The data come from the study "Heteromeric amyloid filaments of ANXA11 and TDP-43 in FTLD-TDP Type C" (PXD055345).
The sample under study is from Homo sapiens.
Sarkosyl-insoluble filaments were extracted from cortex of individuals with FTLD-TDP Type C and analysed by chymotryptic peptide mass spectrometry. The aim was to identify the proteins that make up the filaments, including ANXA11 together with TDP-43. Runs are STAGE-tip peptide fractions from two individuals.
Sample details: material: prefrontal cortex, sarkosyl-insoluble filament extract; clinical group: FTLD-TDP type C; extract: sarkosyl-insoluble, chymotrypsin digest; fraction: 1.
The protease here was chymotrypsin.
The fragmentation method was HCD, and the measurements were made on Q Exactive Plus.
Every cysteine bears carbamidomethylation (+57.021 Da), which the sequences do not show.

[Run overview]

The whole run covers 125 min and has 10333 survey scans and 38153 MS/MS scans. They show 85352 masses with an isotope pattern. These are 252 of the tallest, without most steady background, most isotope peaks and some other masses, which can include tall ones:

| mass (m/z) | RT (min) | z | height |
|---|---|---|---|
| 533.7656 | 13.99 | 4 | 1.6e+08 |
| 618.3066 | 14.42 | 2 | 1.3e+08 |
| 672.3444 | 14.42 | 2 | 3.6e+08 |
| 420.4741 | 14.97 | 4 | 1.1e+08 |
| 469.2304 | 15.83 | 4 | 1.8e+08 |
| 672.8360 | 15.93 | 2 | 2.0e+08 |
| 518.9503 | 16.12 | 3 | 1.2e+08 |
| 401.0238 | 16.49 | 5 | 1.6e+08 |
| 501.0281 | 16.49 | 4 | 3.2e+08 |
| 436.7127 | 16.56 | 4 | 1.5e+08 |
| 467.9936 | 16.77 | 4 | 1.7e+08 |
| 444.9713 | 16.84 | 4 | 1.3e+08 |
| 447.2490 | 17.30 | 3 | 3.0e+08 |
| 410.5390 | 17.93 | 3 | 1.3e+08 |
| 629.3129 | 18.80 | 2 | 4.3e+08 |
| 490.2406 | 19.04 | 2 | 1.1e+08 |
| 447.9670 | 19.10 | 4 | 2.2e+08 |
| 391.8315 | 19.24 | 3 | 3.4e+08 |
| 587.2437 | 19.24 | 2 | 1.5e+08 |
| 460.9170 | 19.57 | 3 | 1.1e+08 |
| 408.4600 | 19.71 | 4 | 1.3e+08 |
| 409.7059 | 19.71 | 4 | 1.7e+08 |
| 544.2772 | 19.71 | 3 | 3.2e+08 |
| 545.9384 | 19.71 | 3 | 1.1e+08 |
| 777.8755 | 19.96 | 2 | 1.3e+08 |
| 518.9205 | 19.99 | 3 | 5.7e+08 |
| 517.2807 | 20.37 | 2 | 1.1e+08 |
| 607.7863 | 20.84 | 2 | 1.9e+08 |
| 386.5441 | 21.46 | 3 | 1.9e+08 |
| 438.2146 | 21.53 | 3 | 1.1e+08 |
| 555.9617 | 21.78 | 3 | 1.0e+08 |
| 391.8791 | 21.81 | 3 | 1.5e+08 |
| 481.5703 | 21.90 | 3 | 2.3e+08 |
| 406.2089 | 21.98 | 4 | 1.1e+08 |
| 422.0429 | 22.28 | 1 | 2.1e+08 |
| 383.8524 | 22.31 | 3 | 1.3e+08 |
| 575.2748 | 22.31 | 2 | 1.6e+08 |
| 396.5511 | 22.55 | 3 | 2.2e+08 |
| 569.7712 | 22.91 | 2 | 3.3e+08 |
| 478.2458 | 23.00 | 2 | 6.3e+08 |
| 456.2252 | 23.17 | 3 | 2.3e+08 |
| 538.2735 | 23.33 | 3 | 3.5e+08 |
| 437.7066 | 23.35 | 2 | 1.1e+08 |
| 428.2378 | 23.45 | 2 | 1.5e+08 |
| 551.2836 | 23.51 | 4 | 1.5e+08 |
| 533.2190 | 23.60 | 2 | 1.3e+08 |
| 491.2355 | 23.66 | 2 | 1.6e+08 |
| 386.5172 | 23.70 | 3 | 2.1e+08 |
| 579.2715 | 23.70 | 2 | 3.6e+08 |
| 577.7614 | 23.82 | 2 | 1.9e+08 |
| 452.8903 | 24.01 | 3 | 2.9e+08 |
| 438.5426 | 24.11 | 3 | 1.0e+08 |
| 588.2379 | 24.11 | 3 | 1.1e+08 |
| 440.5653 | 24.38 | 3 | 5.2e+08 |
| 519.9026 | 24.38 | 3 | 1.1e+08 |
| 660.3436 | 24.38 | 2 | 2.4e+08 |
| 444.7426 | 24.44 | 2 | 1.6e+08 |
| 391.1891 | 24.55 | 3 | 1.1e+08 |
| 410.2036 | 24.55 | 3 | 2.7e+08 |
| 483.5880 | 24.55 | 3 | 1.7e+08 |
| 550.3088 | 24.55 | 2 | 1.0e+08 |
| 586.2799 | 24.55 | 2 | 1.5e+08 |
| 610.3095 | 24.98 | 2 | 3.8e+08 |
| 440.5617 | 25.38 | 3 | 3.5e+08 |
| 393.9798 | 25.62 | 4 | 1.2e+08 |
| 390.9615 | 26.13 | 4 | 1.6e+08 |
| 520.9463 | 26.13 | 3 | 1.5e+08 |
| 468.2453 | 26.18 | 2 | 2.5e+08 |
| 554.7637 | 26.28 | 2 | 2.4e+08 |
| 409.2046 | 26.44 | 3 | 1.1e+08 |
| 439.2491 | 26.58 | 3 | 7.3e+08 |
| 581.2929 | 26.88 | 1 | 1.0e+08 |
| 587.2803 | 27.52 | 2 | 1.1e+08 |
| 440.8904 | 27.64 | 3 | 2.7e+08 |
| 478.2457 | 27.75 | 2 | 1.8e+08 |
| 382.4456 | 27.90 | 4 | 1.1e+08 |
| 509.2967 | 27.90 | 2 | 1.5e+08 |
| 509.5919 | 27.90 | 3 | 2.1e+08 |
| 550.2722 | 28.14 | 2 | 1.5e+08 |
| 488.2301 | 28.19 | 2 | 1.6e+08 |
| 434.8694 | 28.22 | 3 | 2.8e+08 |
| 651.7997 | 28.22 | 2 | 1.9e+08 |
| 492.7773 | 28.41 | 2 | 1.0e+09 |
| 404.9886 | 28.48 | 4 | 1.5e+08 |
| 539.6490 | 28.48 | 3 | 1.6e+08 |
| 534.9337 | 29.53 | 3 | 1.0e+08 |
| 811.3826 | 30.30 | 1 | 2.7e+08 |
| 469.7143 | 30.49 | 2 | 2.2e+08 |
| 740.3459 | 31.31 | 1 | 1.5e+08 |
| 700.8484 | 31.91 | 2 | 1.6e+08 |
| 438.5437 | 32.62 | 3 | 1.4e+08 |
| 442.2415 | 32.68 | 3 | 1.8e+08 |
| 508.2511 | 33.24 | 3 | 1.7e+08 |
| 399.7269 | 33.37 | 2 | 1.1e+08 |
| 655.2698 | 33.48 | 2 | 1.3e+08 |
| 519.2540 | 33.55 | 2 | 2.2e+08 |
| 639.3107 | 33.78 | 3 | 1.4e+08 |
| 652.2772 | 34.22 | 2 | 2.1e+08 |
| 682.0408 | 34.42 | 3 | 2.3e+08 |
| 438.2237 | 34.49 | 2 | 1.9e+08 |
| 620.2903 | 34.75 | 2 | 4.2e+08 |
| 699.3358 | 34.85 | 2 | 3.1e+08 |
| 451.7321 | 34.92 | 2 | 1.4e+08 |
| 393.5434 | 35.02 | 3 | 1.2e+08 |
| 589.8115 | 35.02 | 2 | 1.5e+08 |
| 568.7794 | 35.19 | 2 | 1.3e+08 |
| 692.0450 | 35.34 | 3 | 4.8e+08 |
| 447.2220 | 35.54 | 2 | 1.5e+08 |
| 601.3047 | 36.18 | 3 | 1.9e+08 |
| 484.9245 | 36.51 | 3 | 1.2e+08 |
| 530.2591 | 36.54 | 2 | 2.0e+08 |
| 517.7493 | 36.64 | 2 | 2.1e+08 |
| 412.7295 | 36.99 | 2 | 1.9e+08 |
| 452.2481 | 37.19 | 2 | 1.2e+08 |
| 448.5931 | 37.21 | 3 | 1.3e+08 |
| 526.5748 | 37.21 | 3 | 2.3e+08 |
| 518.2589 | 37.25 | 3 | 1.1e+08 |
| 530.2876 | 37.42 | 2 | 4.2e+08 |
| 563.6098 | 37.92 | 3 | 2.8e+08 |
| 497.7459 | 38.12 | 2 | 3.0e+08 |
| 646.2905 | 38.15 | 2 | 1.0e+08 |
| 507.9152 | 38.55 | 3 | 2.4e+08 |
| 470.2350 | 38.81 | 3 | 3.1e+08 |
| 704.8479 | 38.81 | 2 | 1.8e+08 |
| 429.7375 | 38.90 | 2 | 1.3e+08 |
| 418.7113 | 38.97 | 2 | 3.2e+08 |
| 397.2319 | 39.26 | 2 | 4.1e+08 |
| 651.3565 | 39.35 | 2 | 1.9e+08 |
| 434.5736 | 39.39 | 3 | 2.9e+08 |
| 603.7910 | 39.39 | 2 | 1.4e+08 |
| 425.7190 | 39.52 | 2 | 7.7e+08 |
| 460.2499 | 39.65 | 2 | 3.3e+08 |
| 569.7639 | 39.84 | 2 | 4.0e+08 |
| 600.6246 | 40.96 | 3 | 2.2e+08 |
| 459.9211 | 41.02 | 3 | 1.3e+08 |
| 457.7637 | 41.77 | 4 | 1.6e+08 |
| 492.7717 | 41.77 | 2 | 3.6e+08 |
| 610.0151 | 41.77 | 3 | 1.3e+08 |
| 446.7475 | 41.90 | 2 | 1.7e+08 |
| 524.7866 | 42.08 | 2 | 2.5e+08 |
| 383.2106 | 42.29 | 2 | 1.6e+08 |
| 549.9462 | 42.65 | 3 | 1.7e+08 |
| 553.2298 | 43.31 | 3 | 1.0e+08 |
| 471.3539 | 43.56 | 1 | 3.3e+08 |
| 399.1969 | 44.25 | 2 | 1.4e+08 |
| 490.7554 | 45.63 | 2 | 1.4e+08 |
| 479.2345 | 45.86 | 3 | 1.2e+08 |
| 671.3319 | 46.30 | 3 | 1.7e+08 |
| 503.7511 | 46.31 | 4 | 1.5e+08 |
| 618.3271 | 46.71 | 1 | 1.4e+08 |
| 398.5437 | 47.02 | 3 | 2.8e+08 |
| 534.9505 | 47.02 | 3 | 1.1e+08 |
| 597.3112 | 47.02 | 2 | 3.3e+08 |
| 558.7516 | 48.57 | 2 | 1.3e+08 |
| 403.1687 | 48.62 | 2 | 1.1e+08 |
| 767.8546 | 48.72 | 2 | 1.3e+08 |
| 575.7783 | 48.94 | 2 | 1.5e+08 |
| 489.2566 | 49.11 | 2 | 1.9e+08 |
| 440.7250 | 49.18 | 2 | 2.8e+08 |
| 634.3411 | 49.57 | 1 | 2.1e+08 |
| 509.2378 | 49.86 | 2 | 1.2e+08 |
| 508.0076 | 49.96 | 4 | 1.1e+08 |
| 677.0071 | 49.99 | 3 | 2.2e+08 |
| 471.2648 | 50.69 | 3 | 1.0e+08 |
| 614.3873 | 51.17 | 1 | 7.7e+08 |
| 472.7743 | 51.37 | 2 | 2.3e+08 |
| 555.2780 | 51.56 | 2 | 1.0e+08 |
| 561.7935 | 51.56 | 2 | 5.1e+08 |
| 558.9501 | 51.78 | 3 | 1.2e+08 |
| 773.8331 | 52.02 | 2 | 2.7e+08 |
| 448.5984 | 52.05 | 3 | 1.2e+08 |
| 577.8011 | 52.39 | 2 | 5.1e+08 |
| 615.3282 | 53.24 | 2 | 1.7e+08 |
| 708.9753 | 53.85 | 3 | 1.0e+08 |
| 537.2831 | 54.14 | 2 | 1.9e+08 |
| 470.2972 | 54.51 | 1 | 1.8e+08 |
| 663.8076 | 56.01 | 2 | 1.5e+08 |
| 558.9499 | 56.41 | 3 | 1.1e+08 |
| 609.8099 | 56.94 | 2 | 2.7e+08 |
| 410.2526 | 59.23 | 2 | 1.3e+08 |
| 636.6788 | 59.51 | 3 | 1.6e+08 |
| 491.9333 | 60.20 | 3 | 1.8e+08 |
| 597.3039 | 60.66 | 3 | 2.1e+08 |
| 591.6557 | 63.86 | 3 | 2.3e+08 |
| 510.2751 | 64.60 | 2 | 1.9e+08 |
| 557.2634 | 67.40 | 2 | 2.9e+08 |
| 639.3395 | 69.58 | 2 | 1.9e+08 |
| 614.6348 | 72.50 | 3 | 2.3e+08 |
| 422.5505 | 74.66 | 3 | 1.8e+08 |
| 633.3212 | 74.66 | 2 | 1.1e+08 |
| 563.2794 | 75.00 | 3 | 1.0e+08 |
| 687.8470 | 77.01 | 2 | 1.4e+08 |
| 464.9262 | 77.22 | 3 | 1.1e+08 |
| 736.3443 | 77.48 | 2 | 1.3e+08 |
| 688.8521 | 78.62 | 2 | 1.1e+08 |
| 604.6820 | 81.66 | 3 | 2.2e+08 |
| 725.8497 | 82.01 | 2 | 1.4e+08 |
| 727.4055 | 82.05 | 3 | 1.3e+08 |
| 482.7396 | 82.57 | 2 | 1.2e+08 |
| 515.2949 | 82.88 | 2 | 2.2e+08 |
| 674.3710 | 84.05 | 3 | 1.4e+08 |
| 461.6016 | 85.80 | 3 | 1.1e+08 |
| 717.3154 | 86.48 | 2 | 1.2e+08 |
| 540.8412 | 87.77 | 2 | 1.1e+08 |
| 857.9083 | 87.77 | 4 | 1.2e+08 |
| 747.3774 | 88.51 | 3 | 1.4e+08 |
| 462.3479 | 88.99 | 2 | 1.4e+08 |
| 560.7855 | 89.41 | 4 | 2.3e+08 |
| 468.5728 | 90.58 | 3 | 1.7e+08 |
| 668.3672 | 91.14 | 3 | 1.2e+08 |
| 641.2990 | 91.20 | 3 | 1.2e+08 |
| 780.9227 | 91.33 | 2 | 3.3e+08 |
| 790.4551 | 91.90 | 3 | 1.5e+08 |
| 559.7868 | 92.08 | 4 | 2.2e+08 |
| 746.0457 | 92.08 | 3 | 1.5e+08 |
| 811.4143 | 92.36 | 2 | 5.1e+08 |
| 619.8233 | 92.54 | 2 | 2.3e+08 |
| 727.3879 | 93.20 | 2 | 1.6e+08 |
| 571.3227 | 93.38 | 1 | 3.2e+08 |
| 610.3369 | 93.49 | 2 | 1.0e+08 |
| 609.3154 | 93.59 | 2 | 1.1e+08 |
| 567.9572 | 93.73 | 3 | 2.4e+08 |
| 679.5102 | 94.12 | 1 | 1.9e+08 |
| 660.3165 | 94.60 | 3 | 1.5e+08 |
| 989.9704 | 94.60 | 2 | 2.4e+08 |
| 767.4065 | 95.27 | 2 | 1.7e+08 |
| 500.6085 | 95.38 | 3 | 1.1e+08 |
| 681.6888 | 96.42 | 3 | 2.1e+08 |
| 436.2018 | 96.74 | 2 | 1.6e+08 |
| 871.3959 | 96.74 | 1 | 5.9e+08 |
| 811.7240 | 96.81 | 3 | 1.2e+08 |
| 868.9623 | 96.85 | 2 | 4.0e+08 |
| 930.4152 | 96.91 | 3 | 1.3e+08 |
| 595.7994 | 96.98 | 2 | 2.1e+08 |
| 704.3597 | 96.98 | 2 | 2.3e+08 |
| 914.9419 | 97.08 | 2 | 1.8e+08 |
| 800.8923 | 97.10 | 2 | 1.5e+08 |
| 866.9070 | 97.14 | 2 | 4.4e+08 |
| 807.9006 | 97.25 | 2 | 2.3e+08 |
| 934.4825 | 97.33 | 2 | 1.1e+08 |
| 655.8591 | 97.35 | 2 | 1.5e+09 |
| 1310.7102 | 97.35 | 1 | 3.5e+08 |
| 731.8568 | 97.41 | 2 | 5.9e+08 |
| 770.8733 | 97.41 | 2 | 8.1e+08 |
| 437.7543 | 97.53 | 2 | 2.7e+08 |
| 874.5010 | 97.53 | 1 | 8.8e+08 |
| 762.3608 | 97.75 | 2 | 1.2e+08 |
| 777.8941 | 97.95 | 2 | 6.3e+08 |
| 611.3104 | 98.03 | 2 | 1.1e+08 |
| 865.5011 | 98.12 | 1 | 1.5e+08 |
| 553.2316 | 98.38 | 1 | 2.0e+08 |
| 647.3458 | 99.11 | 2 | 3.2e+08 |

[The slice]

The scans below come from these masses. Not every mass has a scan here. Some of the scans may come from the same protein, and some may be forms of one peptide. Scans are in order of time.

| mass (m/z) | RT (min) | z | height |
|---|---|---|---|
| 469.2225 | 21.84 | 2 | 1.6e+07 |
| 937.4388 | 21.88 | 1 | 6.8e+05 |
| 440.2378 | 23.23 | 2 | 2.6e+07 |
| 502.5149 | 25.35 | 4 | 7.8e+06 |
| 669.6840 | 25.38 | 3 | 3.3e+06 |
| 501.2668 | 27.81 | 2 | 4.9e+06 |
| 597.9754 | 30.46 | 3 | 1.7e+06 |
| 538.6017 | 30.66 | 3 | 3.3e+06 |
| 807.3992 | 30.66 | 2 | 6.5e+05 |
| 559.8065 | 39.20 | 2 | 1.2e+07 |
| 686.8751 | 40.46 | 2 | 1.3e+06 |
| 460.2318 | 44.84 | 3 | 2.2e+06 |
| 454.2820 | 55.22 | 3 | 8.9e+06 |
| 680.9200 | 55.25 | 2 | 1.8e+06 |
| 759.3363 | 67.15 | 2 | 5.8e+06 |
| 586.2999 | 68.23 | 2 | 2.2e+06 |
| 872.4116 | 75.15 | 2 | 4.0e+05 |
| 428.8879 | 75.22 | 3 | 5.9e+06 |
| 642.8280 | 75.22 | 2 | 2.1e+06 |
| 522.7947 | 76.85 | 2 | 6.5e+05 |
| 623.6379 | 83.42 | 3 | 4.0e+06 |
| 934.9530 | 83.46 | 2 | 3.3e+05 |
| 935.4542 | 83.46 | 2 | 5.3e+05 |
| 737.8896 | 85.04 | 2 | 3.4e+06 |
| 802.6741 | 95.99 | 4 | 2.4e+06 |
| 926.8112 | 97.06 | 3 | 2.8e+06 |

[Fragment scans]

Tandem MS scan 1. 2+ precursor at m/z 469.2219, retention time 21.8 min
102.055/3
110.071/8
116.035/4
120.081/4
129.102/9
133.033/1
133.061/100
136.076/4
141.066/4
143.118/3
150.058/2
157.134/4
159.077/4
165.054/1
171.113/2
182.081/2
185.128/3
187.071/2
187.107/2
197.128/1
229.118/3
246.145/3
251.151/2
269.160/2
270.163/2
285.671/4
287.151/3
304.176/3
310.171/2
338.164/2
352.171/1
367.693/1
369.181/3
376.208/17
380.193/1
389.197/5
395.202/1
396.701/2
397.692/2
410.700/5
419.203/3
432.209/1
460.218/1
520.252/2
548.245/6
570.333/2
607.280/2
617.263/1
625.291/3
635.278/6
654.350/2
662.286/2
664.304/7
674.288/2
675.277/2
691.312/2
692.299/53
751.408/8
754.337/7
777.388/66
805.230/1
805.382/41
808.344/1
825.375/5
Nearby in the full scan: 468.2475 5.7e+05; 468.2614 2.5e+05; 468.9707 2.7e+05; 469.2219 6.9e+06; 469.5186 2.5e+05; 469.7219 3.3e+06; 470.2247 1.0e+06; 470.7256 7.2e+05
Matched peaks:
imm. E: 102.06
y1-NH3+: 116.04
imm. F: 120.08
y1+: 133.06
internal GL-CO: 143.12
internal GL: 171.11
y2-NH3+: 229.12
y2+: 246.15
b2-NH3+: 287.15
b2+: 304.18
b3+: 419.20
precursor-H2O++: 460.22
a4+: 520.25
b4+: 548.25
a5+: 607.28
b5-H2O+: 617.26
b5+: 635.28
a6+: 664.30
b6-H2O+: 674.29
b6-NH3+: 675.28
b6+: 692.30
a7+: 777.39
b7+: 805.38
Putative IDs: {"FRDESGLN": 0.99}
Protein: Septin-5 (SEPTIN5, Q99719) (or a close relative)

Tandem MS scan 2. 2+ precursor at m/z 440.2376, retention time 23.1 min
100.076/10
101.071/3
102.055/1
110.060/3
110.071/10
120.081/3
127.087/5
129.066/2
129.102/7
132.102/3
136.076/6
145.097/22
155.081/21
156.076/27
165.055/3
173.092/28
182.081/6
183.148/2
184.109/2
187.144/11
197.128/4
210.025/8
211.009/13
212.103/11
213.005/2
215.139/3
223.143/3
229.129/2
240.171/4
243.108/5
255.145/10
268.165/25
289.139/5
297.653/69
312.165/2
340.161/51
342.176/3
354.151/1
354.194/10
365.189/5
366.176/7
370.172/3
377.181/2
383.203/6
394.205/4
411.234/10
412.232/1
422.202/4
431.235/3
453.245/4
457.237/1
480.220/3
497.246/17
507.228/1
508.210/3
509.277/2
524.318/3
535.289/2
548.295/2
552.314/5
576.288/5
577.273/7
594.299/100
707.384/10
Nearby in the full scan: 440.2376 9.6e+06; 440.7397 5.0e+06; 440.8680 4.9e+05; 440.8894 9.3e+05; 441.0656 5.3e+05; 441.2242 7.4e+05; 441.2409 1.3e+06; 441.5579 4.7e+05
Matched peaks:
imm. Q: 101.07
imm. H: 110.07
a2+: 145.10
b2-H2O+: 155.08
y1+: 156.08
b2+: 173.09
internal PN-CO: 184.11
internal TL-CO: 187.14
internal TL-H2O: 197.13
internal PN: 212.10
internal TL: 215.14
internal NQ: 243.11
y2+: 255.15
b3-H2O+: 268.17
y5-NH3++: 289.14
y5++: 297.65
internal PNQ: 340.16
internal NQV: 342.18
y6++: 354.19
y3-NH3+: 366.18
y3+: 383.20
precursor-H2O++: 431.24
internal LPNQ: 453.25
y4-NH3+: 480.22
y4+: 497.25
y5-NH3+: 577.27
y5+: 594.30
y6+: 707.38
Putative IDs: {"ATLPNQVH": 0.99}
Protein: Septin-5 (SEPTIN5, Q99719) (or a close relative)

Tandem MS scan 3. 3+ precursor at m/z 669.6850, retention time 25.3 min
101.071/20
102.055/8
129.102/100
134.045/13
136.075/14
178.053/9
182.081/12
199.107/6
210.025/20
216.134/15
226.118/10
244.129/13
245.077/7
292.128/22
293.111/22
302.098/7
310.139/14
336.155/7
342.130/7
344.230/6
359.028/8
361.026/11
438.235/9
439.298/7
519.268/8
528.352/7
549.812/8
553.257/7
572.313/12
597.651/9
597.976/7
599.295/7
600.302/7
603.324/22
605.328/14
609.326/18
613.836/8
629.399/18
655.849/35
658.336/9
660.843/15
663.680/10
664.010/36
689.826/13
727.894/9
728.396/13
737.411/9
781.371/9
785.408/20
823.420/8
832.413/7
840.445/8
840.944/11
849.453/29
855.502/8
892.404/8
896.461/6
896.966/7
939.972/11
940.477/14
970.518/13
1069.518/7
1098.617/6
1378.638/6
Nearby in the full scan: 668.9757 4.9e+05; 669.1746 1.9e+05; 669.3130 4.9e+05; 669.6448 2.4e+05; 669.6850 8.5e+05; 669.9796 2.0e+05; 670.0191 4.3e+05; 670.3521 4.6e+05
Matched peaks:
imm. Q: 101.07
imm. E: 102.06
imm. Y: 136.08
y1+: 182.08
b2-NH3+: 199.11
b2+: 216.13
internal DK: 244.13
internal ED: 245.08
y2-H2O+: 292.13
y2-NH3+: 293.11
y2+: 310.14
internal PED: 342.13
b3+: 344.23
y3+: 438.24
b4-H2O+: 439.30
y8++: 519.27
b5+: 528.35
b10++: 549.81
y4+: 553.26
y15+++: 597.98
b11-NH3++: 605.33
b11++: 613.84
b6+: 629.40
precursor-H2O+++: 663.68
precursor-NH3+++: 664.01
y11++: 689.83
b13++: 727.89
b13++ 13C: 728.40
y6+: 781.37
b14++: 785.41
y14++: 832.41
b15-H2O++: 840.45
b15-NH3++: 840.94
b15++: 849.45
b8+: 855.50
y7-NH3+: 892.40
y15++: 896.46
y15++ 13C: 896.97
y16++: 939.97
y16++ 13C: 940.48
b9+: 970.52
b10+: 1098.62
y11+: 1378.64
Putative IDs: {"KSKLATPEDKQDIDKQY": 0.99}
Protein: Septin-5 (SEPTIN5, Q99719)

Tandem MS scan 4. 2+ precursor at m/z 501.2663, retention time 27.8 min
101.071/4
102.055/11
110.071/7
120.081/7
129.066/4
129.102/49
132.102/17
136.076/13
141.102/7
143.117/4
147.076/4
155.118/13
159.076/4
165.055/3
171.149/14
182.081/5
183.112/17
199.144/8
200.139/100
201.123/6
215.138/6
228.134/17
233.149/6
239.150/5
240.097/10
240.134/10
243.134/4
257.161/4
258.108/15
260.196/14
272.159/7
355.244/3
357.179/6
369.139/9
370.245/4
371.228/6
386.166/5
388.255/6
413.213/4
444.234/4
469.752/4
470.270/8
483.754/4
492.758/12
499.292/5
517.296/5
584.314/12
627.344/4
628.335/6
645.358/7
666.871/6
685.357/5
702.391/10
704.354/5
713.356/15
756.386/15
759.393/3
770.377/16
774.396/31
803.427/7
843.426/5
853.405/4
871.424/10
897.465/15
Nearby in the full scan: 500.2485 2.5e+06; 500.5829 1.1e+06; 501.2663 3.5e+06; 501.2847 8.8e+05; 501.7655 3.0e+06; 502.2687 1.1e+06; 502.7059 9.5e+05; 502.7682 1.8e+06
Matched peaks:
imm. Q: 101.07
imm. E: 102.06
y1+: 132.10
a2+: 200.14
b2+: 228.13
y2+: 260.20
b3+: 357.18
y3-H2O+: 370.25
y3-NH3+: 371.23
internal QEQ: 386.17
y3+: 388.26
precursor-NH3++: 492.76
y4-H2O+: 499.29
y4+: 517.30
y5-H2O+: 627.34
y5-NH3+: 628.34
y5+: 645.36
y6-H2O+: 756.39
y6+: 774.40
b7-NH3+: 853.41
Putative IDs: {"NIEQEQKL": 0.99}
Protein: Actin-related protein 2 (ACTR2, P61160)

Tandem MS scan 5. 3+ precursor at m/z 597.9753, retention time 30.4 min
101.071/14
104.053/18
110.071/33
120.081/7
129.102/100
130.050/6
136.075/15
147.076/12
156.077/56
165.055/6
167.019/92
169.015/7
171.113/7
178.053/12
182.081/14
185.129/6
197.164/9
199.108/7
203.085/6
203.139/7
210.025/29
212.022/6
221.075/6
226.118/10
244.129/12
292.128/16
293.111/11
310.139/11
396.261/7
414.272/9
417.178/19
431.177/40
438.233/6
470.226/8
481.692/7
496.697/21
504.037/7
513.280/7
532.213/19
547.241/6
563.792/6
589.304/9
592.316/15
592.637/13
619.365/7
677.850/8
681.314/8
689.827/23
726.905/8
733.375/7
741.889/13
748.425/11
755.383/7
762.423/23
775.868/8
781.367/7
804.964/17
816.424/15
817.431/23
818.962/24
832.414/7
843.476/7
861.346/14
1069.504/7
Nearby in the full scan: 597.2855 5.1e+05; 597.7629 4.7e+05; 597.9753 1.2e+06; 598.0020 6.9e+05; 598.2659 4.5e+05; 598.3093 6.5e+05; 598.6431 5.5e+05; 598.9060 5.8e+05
Compared with scan 3, this peptide measures about 215.13 Da lighter. The peaks in common include that scan's y1+, y2+, y3+, y6+, y11++ and y14++. Moved by the same mass, divided by the ion's charge: scan 3's b6+ to 414.27 (b4+ here), b9+ to 755.38 (b7+ here), b14++ to 677.85 (b12++ here), b15++ to 741.89 (b13++ here).
Matched peaks:
imm. Q: 101.07
imm. Y: 136.08
y1+: 182.08
y2-H2O+: 292.13
y2-NH3+: 293.11
y2+: 310.14
b4-H2O+: 396.26
b4+: 414.27
y3+: 438.23
b10++: 563.79
b12++: 677.85
y11-NH3++: 681.31
y11++: 689.83
b13-NH3++: 733.38
b13++: 741.89
b7+: 755.38
y13++: 775.87
y6+: 781.37
y14++: 832.41
Putative IDs: {"KLATPEDKQDIDKQY": 0.99}
Protein: Septin-5 (SEPTIN5, Q99719)

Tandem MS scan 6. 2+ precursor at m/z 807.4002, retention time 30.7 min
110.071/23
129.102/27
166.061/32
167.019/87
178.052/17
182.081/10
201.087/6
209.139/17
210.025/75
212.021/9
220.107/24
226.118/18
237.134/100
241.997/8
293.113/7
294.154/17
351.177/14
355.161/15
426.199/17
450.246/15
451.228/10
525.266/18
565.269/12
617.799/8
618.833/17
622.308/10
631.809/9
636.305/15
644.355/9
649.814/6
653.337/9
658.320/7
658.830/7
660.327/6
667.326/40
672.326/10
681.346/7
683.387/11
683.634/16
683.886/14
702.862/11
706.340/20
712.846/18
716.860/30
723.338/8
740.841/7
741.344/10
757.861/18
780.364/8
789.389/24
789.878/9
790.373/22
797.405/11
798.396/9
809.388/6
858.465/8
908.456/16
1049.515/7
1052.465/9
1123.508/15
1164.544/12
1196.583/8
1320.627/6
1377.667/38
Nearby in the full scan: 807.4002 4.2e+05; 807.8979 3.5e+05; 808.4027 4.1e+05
Matched peaks:
imm. H: 110.07
y1+: 182.08
internal EA: 201.09
a2+: 209.14
internal PQ: 226.12
b2+: 237.13
b3+: 294.15
b4+: 351.18
internal PQE: 355.16
internal PQEA: 426.20
b5+: 450.25
y10++: 525.27
b6+: 565.27
b13++: 631.81
b7+: 636.31
b14-H2O++: 658.32
b14++: 667.33
y6+: 706.34
b15++: 716.86
b8+: 723.34
y15++: 757.86
b9+: 780.36
precursor-H2O++: 798.40
b10+: 908.46
y10+: 1049.52
y11+: 1164.54
y13+: 1320.63
y14+: 1377.67
Putative IDs: {"VHGGVDASGKPQEAVY": 0.99}
Protein: Ras GTPase-activating protein-binding protein 2 (G3BP2, Q9UN86)

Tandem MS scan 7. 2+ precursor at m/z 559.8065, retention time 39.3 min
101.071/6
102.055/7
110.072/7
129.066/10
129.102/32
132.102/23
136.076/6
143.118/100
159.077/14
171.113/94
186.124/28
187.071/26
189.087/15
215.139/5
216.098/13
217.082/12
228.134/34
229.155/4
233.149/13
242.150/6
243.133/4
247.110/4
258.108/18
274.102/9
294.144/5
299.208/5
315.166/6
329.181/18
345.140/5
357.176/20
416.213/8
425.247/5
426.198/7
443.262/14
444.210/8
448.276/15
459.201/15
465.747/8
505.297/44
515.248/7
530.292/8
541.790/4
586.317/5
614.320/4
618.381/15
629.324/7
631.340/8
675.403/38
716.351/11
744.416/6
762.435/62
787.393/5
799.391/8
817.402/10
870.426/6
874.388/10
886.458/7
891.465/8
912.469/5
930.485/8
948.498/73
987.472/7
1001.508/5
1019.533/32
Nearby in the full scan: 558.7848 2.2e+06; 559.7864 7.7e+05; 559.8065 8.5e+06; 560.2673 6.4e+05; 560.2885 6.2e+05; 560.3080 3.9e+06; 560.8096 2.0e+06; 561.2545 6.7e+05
Matched peaks:
internal AG-CO: 101.07
imm. E: 102.06
internal AG: 129.07
y1+: 132.10
a2+: 143.12
internal GE-CO: 159.08
b2+: 171.11
internal GK: 186.12
internal GE: 187.07
internal ST: 189.09
y2-H2O+: 215.14
internal ES: 217.08
b3+: 228.13
y2+: 233.15
internal AGE: 258.11
internal GES: 274.10
internal LGK: 299.21
internal SGLG: 315.17
a4+: 329.18
internal AGES: 345.14
b4+: 357.18
a5+: 416.21
b5-H2O+: 426.20
b5+: 444.21
y4+: 448.28
y10-H2O++: 465.75
y5+: 505.30
y6+: 618.38
y7+: 675.40
y8+: 762.44
b10+: 886.46
y10-H2O+: 930.49
y10+: 948.50
y11+: 1019.53
Putative IDs: {"VAGESGLGKSTL": 0.99}
Protein: Septin-5 (SEPTIN5, Q99719) (or a close relative)

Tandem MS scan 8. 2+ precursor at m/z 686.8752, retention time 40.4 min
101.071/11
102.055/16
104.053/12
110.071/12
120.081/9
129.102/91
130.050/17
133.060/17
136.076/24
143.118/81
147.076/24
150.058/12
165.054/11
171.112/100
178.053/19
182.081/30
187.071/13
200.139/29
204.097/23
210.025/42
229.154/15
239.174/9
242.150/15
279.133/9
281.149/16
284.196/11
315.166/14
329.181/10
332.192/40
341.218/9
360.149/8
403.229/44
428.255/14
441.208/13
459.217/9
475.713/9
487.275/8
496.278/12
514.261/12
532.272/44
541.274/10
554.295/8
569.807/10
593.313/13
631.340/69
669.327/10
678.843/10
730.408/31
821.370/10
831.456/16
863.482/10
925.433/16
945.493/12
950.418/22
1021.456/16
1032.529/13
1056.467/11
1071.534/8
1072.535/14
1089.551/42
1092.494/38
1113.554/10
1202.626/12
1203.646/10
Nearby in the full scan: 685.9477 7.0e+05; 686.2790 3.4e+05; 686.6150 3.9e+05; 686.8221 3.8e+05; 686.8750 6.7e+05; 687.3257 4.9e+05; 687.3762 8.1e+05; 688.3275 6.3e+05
Matched peaks:
imm. Q: 101.07
imm. E: 102.06
y1-NH3+: 130.05
a2+: 143.12
y1+: 147.08
b2+: 171.11
y2-NH3+: 187.07
internal AK: 200.14
y2+: 204.10
b3+: 284.20
y3-NH3+: 315.17
internal EAK: 329.18
y3+: 332.19
b4+: 341.22
internal GSNT: 360.15
y4+: 403.23
y5-H2O+: 514.26
y5+: 532.27
y12-NH3++: 593.31
y6+: 631.34
y7+: 730.41
y8+: 831.46
y9+: 945.49
y10+: 1032.53
y11-H2O+: 1071.53
y11+: 1089.55
y12+: 1202.63
Putative IDs: {"AVIGSNTVVEAKGQ": 0.99}
Protein: Septin-5 (SEPTIN5, Q99719)

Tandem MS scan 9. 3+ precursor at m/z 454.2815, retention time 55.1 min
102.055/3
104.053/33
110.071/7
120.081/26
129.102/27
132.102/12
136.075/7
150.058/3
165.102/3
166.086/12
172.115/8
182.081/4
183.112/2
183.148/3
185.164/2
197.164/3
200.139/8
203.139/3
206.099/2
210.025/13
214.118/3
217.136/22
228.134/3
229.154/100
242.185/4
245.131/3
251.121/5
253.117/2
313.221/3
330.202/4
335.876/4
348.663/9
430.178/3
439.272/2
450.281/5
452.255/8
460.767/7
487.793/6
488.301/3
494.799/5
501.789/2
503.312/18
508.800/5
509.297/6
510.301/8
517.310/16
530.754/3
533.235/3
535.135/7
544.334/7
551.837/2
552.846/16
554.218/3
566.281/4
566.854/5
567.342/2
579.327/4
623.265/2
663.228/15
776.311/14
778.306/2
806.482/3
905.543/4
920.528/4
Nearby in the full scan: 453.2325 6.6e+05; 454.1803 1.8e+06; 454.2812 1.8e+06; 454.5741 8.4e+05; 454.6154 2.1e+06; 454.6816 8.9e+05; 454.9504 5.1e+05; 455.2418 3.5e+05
Matched peaks:
imm. E: 102.06
imm. H: 110.07
y1+: 132.10
b2-NH3+: 183.11
b2+: 200.14
y2+: 229.15
b3+: 313.22
b4+: 450.28
b8-NH3++: 452.26
b8++: 460.77
b9-NH3++: 508.80
b9-NH3++ 13C: 509.30
b9++: 517.31
b5+: 579.33
b7+: 806.48
b8+: 920.53
Putative IDs: {"KALHEKVNIVPL": 0.99}
Protein: Septin-5 (SEPTIN5, Q99719)

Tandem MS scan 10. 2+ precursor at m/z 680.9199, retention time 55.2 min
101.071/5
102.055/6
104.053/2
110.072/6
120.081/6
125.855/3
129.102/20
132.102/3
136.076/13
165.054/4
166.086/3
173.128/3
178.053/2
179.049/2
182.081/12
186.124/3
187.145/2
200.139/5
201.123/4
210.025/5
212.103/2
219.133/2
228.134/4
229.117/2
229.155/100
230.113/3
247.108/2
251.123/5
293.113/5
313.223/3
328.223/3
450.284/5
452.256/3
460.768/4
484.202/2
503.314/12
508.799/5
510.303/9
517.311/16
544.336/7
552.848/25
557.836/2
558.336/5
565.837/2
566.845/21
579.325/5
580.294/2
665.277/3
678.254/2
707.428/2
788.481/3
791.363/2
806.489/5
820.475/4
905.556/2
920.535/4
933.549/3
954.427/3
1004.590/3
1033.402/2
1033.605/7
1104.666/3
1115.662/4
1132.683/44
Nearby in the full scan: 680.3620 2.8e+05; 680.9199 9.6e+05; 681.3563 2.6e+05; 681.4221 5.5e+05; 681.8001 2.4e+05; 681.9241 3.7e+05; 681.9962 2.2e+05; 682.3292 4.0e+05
The same neutral mass as scan 9, in a different charge state and at about the same time. Recurring here: that scan's b4+, b5+, b7+, b8+, b8++, b9++, y1+ and y2+.
Matched peaks:
imm. E: 102.06
imm. H: 110.07
y1+: 132.10
b2+: 200.14
internal NI: 228.13
y2+: 229.16
b3+: 313.22
y3+: 328.22
b4+: 450.28
b8-NH3++: 452.26
b8++: 460.77
b9-NH3++: 508.80
b9++: 517.31
b10-H2O++: 557.84
b10-NH3++: 558.34
b10++: 566.85
b5+: 579.33
b7-H2O+: 788.48
b7+: 806.49
b8+: 920.54
b10-NH3+: 1115.66
b10+: 1132.68
Putative IDs: {"KALHEKVNIVPL": 0.99}
Protein: Septin-5 (SEPTIN5, Q99719)

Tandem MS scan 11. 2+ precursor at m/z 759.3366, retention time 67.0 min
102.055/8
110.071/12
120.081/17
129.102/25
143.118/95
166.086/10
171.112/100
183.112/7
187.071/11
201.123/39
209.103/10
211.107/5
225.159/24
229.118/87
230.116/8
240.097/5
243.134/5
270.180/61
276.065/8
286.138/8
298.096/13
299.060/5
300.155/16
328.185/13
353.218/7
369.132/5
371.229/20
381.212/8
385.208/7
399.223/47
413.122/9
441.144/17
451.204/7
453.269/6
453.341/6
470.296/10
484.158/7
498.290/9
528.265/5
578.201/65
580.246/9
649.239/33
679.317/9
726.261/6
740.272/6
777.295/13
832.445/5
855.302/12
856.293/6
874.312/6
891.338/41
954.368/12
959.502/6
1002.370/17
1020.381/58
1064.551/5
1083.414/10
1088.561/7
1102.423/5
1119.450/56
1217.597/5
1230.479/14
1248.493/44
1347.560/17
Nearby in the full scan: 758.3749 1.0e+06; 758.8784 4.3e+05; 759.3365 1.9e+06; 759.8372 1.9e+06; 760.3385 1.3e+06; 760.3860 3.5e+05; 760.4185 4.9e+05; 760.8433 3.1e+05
Matched peaks:
imm. E: 102.06
imm. H: 110.07
imm. F: 120.08
a2+: 143.12
y1+: 166.09
b2+: 171.11
internal VE-CO: 201.12
internal AH: 209.10
internal VE-H2O: 211.11
internal VE: 229.12
b3+: 270.18
internal CD: 276.07
internal HC: 298.10
internal VEV: 328.19
internal AHC: 369.13
a4+: 371.23
b4-H2O+: 381.21
b4+: 399.22
internal HCD: 413.12
y3+: 441.14
internal NQAH: 451.20
a5+: 470.30
internal AHCD: 484.16
b5+: 498.29
y4+: 578.20
y5+: 649.24
y6+: 777.30
y7-NH3+: 874.31
y7+: 891.34
y8-H2O+: 1002.37
y8+: 1020.38
y9-NH3+: 1102.42
y9+: 1119.45
y10-H2O+: 1230.48
y10+: 1248.49
y11+: 1347.56
Putative IDs: {"GIVEVENQAHCDF": 0.99}
Protein: Septin-5 (SEPTIN5, Q99719)

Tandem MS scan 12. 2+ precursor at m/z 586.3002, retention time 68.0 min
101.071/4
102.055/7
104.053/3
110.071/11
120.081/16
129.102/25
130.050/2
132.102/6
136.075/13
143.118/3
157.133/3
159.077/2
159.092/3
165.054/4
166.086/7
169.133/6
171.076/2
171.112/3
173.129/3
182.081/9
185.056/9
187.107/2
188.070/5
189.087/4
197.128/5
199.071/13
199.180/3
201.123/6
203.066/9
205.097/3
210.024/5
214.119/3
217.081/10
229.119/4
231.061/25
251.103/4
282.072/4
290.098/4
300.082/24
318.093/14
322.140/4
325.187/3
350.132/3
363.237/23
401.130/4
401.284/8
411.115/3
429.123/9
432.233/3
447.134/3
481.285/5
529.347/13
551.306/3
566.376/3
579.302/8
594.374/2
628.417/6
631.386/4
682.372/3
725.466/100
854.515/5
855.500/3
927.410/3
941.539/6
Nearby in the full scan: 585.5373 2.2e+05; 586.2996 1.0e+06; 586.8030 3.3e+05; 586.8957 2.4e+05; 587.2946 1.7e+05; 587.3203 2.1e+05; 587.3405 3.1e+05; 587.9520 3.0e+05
Matched peaks:
imm. Q: 101.07
imm. E: 102.06
y1+: 132.10
internal PV-CO: 169.13
internal SE-CO: 189.09
internal PV: 197.13
internal SE-H2O: 199.07
a2+: 203.07
internal SE: 217.08
b2+: 231.06
a3+: 290.10
b3-H2O+: 300.08
b3+: 318.09
internal PVQ: 325.19
y6++: 363.24
y3+: 401.28
b4-H2O+: 429.12
b4+: 447.13
internal PVQR: 481.29
y4+: 529.35
internal PVQRI: 594.37
y5+: 628.42
y6+: 725.47
y7+: 854.52
b8+: 927.41
y8+: 941.54
Putative IDs: {"DDSEPVQRIL": 0.99}
Protein: Ras GTPase-activating protein-binding protein 2 (G3BP2, Q9UN86)

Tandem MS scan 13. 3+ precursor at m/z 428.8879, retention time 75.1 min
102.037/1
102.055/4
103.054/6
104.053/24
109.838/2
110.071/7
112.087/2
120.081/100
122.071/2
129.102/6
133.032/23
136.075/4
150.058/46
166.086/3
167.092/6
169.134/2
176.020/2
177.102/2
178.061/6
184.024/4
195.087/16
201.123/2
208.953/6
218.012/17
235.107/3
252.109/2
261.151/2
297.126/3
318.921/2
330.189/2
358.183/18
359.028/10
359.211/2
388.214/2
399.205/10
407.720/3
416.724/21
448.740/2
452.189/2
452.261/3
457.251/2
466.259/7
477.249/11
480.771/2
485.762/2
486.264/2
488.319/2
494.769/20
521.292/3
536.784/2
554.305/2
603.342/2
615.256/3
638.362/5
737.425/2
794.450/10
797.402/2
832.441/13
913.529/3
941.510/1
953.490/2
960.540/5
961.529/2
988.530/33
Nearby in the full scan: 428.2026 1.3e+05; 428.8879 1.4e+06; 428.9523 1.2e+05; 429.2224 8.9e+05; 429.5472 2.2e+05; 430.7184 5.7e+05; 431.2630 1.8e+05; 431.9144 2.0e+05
Matched peaks:
imm. M: 104.05
imm. H: 110.07
imm. R-NH3: 112.09
imm. F: 120.08
y1+: 150.06
a2+: 167.09
b2+: 195.09
b3+: 252.11
b5++: 261.15
y2+: 297.13
b7++: 359.21
b8-H2O++: 407.72
b8++: 416.72
b9-H2O++: 457.25
b9++: 466.26
b10-H2O++: 485.76
b10-H2O++ 13C: 486.26
b10++: 494.77
b5+: 521.29
y10-H2O++: 536.78
b8+: 832.44
a10+: 960.54
b10+: 988.53
Putative IDs: {"GHGLRPVDVGFM": 0.99}
Protein: Septin-5 (SEPTIN5, Q99719)

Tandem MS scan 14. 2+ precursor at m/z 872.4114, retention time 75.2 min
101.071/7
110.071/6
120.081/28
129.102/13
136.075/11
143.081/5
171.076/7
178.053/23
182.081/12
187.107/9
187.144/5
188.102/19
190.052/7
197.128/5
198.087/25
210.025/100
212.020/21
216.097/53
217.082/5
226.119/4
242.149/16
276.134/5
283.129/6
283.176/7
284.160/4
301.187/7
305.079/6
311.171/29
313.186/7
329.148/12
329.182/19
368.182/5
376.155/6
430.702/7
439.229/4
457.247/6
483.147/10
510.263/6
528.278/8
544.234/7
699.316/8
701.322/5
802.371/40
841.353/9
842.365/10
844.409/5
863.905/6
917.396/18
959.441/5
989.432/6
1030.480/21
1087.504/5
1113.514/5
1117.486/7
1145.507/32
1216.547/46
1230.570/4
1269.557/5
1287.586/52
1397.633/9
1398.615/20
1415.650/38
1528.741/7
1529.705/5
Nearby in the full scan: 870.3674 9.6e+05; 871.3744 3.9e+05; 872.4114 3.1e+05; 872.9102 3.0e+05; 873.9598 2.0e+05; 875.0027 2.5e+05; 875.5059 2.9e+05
Matched peaks:
imm. Q: 101.07
imm. F: 120.08
imm. Y: 136.08
internal AA: 143.08
y1+: 182.08
a2+: 188.10
b2-H2O+: 198.09
b2+: 216.10
internal DT: 217.08
internal IQ: 242.15
a3+: 301.19
b3-H2O+: 311.17
internal IQA: 313.19
y2+: 329.15
b3+: 329.18
b4-H2O+: 439.23
b5-H2O+: 510.26
b5+: 528.28
y12-H2O++: 699.32
y5+: 701.32
y6+: 802.37
precursor-NH3++: 863.91
y7+: 917.40
y8+: 1030.48
y9+: 1145.51
y10+: 1216.55
y11-H2O+: 1269.56
y11+: 1287.59
y12-H2O+: 1397.63
y12-NH3+: 1398.62
y13+: 1528.74
Putative IDs: {"NTIQAADIDTRSEFY": 0.99}
Protein: Actin-related protein 2 (ACTR2, P61160)

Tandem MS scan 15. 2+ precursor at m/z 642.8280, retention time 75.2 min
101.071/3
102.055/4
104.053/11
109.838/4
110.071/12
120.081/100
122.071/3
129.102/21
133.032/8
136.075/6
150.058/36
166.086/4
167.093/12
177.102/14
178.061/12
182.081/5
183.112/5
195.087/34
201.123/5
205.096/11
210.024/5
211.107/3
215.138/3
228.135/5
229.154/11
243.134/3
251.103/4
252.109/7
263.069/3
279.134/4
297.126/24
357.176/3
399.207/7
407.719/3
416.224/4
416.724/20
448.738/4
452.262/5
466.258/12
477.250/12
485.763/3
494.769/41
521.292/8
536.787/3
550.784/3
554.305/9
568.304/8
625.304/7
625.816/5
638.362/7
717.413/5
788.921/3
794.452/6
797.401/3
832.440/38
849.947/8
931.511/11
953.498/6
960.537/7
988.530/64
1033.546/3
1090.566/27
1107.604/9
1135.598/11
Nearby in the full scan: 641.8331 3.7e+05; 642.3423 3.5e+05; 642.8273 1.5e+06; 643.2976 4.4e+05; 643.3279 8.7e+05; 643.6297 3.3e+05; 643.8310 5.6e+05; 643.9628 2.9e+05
The same neutral mass as scan 13, at another charge and at about the same time. The peaks in common include that scan's b5+, b8+, b8++, b9++, b10+, b10++, y1+ and y2+.
Matched peaks:
imm. M: 104.05
imm. H: 110.07
imm. F: 120.08
y1+: 150.06
a2+: 167.09
internal GF-CO: 177.10
b2+: 195.09
internal GF: 205.10
b3+: 252.11
y2+: 297.13
b8-H2O++: 407.72
b8++: 416.72
b9++: 466.26
b10-H2O++: 485.76
b10++: 494.77
b5+: 521.29
y10-H2O++: 536.79
b11++: 568.30
b7+: 717.41
b8+: 832.44
b9+: 931.51
a10+: 960.54
b10+: 988.53
y9+: 1033.55
y10+: 1090.57
a11+: 1107.60
b11+: 1135.60
Putative IDs: {"GHGLRPVDVGFM": 0.99}
Protein: Septin-5 (SEPTIN5, Q99719)

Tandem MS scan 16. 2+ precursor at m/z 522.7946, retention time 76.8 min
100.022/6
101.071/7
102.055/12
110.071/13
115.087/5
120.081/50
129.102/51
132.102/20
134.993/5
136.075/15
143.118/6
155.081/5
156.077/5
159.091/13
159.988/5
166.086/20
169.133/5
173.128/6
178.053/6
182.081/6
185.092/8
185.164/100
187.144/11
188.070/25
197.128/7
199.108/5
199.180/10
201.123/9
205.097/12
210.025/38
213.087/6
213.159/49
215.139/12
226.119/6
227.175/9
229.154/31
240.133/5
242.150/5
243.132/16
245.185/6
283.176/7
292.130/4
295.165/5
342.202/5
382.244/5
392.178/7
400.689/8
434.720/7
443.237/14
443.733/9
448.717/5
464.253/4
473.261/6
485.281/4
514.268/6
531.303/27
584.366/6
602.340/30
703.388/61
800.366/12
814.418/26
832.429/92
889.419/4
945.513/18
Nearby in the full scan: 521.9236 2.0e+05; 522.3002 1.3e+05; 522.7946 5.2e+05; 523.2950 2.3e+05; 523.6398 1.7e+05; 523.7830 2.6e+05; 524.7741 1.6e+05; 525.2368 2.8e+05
Matched peaks:
imm. E: 102.06
imm. W: 159.09
a2+: 185.16
y1+: 205.10
b2+: 213.16
internal LE-CO: 215.14
internal LE: 243.13
b3+: 342.20
y8-H2O++: 464.25
y8++: 473.26
y4+: 531.30
y5+: 602.34
y6+: 703.39
y7-H2O+: 814.42
y7+: 832.43
y8+: 945.51
Putative IDs: {"VLETAGRLW": 0.99}
Protein: Secernin-2 (SCRN2, Q96FV2)

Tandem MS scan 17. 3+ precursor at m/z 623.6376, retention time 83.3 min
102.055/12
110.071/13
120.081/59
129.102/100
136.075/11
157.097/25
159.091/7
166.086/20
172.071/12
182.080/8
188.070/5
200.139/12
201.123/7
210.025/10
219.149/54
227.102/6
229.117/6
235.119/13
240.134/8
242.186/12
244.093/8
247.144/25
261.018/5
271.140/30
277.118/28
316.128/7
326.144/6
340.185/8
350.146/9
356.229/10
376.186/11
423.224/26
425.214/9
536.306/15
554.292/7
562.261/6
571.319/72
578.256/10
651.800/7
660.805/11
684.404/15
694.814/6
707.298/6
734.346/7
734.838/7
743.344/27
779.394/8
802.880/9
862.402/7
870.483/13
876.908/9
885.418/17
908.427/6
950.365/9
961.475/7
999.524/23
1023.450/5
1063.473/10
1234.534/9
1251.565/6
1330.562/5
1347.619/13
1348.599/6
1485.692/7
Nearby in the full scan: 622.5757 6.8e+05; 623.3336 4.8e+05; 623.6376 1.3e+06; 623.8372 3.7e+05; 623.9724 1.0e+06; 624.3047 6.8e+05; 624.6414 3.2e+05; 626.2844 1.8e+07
Matched peaks:
imm. E: 102.06
imm. H: 110.07
imm. F: 120.08
a2+: 129.10
b2+: 157.10
y1+: 166.09
internal GN: 172.07
internal DI-CO: 201.12
internal DI: 229.12
internal PH: 235.12
internal LK: 242.19
internal EN: 244.09
b3+: 271.14
y2-H2O+: 277.12
internal PHD: 350.15
y3+: 423.22
y4+: 536.31
internal PHDID: 578.26
y11++: 694.81
internal PHDIDE: 707.30
y12-H2O++: 734.35
y12-NH3++: 734.84
y12++: 743.34
y6+: 779.39
y15-NH3++: 876.91
y15++: 885.42
y7+: 908.43
b9+: 961.48
y8+: 1023.45
y10-NH3+: 1234.53
y10+: 1251.57
y12+: 1485.69
Putative IDs: {"VGNLPHDIDENELKEF": 0.99}
Protein: Ras GTPase-activating protein-binding protein 2 (G3BP2, Q9UN86)

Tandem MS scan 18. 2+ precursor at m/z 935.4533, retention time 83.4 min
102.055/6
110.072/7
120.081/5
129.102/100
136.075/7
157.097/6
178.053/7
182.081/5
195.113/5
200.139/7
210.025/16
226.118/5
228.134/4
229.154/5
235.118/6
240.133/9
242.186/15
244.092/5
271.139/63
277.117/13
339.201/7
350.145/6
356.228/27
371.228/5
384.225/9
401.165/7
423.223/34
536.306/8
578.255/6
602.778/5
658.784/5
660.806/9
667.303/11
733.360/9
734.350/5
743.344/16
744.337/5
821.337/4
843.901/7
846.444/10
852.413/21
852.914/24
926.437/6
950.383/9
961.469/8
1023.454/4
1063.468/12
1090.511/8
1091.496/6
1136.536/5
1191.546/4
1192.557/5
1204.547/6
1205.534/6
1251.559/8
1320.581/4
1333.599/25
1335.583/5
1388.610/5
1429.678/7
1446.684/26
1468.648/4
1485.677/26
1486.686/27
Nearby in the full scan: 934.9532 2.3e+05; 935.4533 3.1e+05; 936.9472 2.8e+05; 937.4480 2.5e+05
Matched peaks:
imm. E: 102.06
imm. H: 110.07
imm. F: 120.08
a2+: 129.10
b2+: 157.10
internal NL-CO: 200.14
internal NL: 228.13
internal PH: 235.12
internal LK: 242.19
internal EN: 244.09
b3+: 271.14
y2-H2O+: 277.12
internal PHD: 350.15
a4+: 356.23
internal ELK: 371.23
b4+: 384.23
y3+: 423.22
y4+: 536.31
internal PHDID: 578.26
b11++: 602.78
b12-NH3++: 658.78
b12++: 667.30
b7+: 733.36
y12++: 743.34
b15-NH3++: 843.90
b8+: 846.44
b15++: 852.41
b15++ 13C: 852.91
precursor-NH3++: 926.44
b9+: 961.47
y8+: 1023.45
b10+: 1090.51
y9+: 1136.54
b11+: 1204.55
y10+: 1251.56
b12+: 1333.60
b13+: 1446.68
y12-NH3+: 1468.65
y12+: 1485.68
y12+ 13C: 1486.69
Putative IDs: {"VGNLPHDIDENELKEF at M+1": 0.99}
Protein: Ras GTPase-activating protein-binding protein 2 (G3BP2, Q9UN86)

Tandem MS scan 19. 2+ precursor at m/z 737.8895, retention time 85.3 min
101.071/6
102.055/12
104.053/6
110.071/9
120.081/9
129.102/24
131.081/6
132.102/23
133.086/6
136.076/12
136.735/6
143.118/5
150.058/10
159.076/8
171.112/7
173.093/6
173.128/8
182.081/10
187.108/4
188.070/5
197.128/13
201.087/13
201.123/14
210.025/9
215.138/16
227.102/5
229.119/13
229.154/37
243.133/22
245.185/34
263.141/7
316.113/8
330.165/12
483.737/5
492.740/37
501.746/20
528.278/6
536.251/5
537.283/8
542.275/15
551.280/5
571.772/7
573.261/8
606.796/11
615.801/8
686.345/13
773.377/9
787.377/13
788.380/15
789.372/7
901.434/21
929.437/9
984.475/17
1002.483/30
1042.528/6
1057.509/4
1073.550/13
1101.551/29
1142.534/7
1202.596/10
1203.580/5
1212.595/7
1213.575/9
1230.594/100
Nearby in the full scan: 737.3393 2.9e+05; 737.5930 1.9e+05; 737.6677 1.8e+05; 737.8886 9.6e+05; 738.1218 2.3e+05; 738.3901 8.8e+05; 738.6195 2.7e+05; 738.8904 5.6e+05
Matched peaks:
imm. Q: 101.07
imm. E: 102.06
a2+: 131.08
y1+: 132.10
b2+: 159.08
internal AE-CO: 173.09
internal IS-CO: 173.13
internal AE: 201.09
internal IS: 201.12
internal EI-CO: 215.14
internal VE: 229.12
internal EI: 243.13
y2+: 245.19
internal TVE: 330.17
b9-H2O++: 492.74
b9++: 501.75
internal EERI: 528.28
b10-H2O++: 542.28
b10++: 551.28
b5+: 573.26
b11-H2O++: 606.80
b11++: 615.80
b6+: 686.35
b7+: 773.38
b8+: 901.43
b9-H2O+: 984.48
b9+: 1002.48
a10+: 1073.55
b10+: 1101.55
a11+: 1202.60
b11-NH3+: 1213.58
b11+: 1230.59
Putative IDs: {"SAEERISQTVEIL": 0.99}
Protein: Septin-5 (SEPTIN5, Q99719)

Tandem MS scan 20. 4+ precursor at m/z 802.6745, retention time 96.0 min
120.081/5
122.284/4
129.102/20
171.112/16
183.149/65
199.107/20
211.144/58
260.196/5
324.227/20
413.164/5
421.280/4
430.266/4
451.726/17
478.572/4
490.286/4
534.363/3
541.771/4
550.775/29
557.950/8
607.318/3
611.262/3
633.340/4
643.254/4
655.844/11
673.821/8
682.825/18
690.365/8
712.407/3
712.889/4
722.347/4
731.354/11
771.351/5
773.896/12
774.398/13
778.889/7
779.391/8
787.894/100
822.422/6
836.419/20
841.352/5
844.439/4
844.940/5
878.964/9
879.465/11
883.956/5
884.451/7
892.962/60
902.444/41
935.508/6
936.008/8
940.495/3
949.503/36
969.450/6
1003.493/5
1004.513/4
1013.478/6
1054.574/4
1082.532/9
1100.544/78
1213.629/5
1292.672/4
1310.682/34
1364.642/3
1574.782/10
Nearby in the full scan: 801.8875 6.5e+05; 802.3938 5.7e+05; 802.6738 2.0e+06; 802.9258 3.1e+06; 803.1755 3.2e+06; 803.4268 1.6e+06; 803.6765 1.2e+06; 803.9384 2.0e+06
Matched peaks:
internal PT-CO: 171.11
internal PI-CO: 183.15
internal PT: 199.11
internal PI: 211.14
y2+: 260.20
internal IPI: 324.23
internal PDAE: 413.16
internal PIPI: 421.28
b4+: 430.27
y8++: 451.73
y4+: 490.29
internal PIPIL: 534.36
y10-H2O++: 541.77
y10++: 550.78
b15+++: 557.95
y11++: 607.32
internal PTPDAE: 611.26
b17+++: 633.34
internal PDAETE: 643.25
y12++: 655.84
b12-H2O++: 673.82
b12++: 682.83
y6+: 690.37
b13-H2O++: 722.35
b13++: 731.35
b7+: 774.40
b14-H2O++: 778.89
b14-H2O++ 13C: 779.39
b14++: 787.89
b15++: 836.42
b16-H2O++: 883.96
b16-H2O++ 13C: 884.45
b16++: 892.96
y8+: 902.44
b26+++: 940.50
b17++: 949.50
y9+: 1003.49
b19++: 1054.57
y10-H2O+: 1082.53
y10+: 1100.54
y11+: 1213.63
y12-H2O+: 1292.67
y12+: 1310.68
b12+: 1364.64
b14+: 1574.78
Putative IDs: {"TSKLTQDSRMESPIPILPLPTPDAETEKL": 0.99}
Protein: Septin-5 (SEPTIN5, Q99719)

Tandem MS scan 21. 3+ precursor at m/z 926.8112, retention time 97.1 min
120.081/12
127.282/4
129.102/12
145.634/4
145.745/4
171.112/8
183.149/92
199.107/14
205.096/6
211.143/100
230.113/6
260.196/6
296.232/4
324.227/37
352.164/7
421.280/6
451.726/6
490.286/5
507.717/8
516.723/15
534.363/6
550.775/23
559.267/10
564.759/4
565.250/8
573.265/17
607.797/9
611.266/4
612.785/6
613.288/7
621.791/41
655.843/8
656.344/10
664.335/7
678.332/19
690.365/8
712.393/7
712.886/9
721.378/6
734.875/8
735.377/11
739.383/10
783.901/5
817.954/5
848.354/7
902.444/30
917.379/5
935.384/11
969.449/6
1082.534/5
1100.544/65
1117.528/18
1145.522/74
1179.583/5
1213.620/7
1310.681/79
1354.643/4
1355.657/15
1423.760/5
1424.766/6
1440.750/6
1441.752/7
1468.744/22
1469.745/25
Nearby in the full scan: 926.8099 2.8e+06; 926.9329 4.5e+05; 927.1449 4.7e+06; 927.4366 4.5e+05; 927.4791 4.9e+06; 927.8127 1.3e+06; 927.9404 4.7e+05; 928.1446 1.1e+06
Against scan 20, this peptide measures about 429.26 Da lighter. Recurring here: that scan's y6+, y8+, y8++, y10+, y10++, y11+, y12+ and y12++. Moved by the same mass, divided by the ion's charge: scan 20's b12+ to 935.38 (b8+ here), b13++ to 516.72 (b9++ here), b14+ to 1145.52 (b10+ here), b14++ to 573.27 (b10++ here), b15++ to 621.79 (b11++ here).
Matched peaks:
internal PT-CO: 171.11
internal PI-CO: 183.15
internal PT: 199.11
internal PI: 211.14
b2+: 230.11
y2+: 260.20
internal IPI: 324.23
internal PIPI: 421.28
y8++: 451.73
y4+: 490.29
b9-H2O++: 507.72
b9++: 516.72
internal PIPIL: 534.36
y10++: 550.78
b10++: 573.27
internal PTPDAE: 611.27
b11-H2O++: 612.79
b11-H2O++ 13C: 613.29
b11++: 621.79
y12++: 655.84
y12++ 13C: 656.34
b12++: 678.33
y6+: 690.37
b13++: 734.88
b13++ 13C: 735.38
b7+: 848.35
y8+: 902.44
b8-H2O+: 917.38
b8+: 935.38
y10-H2O+: 1082.53
y10+: 1100.54
a10+: 1117.53
b10+: 1145.52
y11+: 1213.62
y12+: 1310.68
b12+: 1355.66
y13+: 1423.76
y13+ 13C: 1424.77
a13+: 1440.75
a13+ 13C: 1441.75
b13+: 1468.74
b13+ 13C: 1469.75
Putative IDs: {"TQDSRMESPIPILPLPTPDAETEKL": 0.99}
Protein: Septin-5 (SEPTIN5, Q99719)

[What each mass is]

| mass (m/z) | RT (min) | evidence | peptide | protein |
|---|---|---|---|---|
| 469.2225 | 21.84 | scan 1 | FRDESGLN | SEPTIN5 (or a close relative) |
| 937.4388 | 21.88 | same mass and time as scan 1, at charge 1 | FRDESGLN | SEPTIN5 (or a close relative) |
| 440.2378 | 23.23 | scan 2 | ATLPNQVH | SEPTIN5 (or a close relative) |
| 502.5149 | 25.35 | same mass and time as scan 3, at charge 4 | KSKLATPEDKQDIDKQY | SEPTIN5 |
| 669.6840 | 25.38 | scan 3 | KSKLATPEDKQDIDKQY | SEPTIN5 |
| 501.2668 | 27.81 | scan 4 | NIEQEQKL | ACTR2 |
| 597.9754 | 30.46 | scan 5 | KLATPEDKQDIDKQY | SEPTIN5 |
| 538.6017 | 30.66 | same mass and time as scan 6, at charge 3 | VHGGVDASGKPQEAVY | G3BP2 |
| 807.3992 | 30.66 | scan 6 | VHGGVDASGKPQEAVY | G3BP2 |
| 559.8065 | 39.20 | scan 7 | VAGESGLGKSTL | SEPTIN5 (or a close relative) |
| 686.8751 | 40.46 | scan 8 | AVIGSNTVVEAKGQ | SEPTIN5 |
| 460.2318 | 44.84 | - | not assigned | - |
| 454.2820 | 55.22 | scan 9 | KALHEKVNIVPL | SEPTIN5 |
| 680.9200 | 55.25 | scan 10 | KALHEKVNIVPL | SEPTIN5 |
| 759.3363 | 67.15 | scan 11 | GIVEVENQAHCDF | SEPTIN5 |
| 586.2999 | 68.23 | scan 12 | DDSEPVQRIL | G3BP2 |
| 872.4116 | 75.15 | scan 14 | NTIQAADIDTRSEFY | ACTR2 |
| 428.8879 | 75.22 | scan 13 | GHGLRPVDVGFM | SEPTIN5 |
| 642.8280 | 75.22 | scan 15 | GHGLRPVDVGFM | SEPTIN5 |
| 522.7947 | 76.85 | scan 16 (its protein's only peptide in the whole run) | VLETAGRLW | SCRN2 (rests on one peptide) |
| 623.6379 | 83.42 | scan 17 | VGNLPHDIDENELKEF | G3BP2 |
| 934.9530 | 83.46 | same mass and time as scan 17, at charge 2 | VGNLPHDIDENELKEF | G3BP2 |
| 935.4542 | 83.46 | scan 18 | VGNLPHDIDENELKEF at M+1 | G3BP2 |
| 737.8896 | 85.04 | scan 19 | SAEERISQTVEIL | SEPTIN5 |
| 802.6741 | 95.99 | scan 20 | TSKLTQDSRMESPIPILPLPTPDAETEKL | SEPTIN5 |
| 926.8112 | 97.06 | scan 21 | TQDSRMESPIPILPLPTPDAETEKL | SEPTIN5 |

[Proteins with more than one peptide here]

- Scans 1, 2, 3, 5, 7, 8, 9, 10, 11, 13, 15, 19, 20 and 21: 12 peptides of Septin-5 (SEPTIN5, Q99719). These scans cover residues 8-24, 28-35, 49-60, 77-89, 137-144, 164-187, 245-258, 268-280 and 316-344 of its 369 residues. 3 of the peptides could also come from a close relative.
- Scans 4 and 14: 2 peptides of Actin-related protein 2 (ACTR2, P61160). These scans cover residues 226-233 and 284-298 of its 394 residues.
- Scans 6, 12, 17 and 18: 3 peptides of Ras GTPase-activating protein-binding protein 2 (G3BP2, Q9UN86). These scans cover residues 41-56, 335-350 and 380-389 of its 482 residues.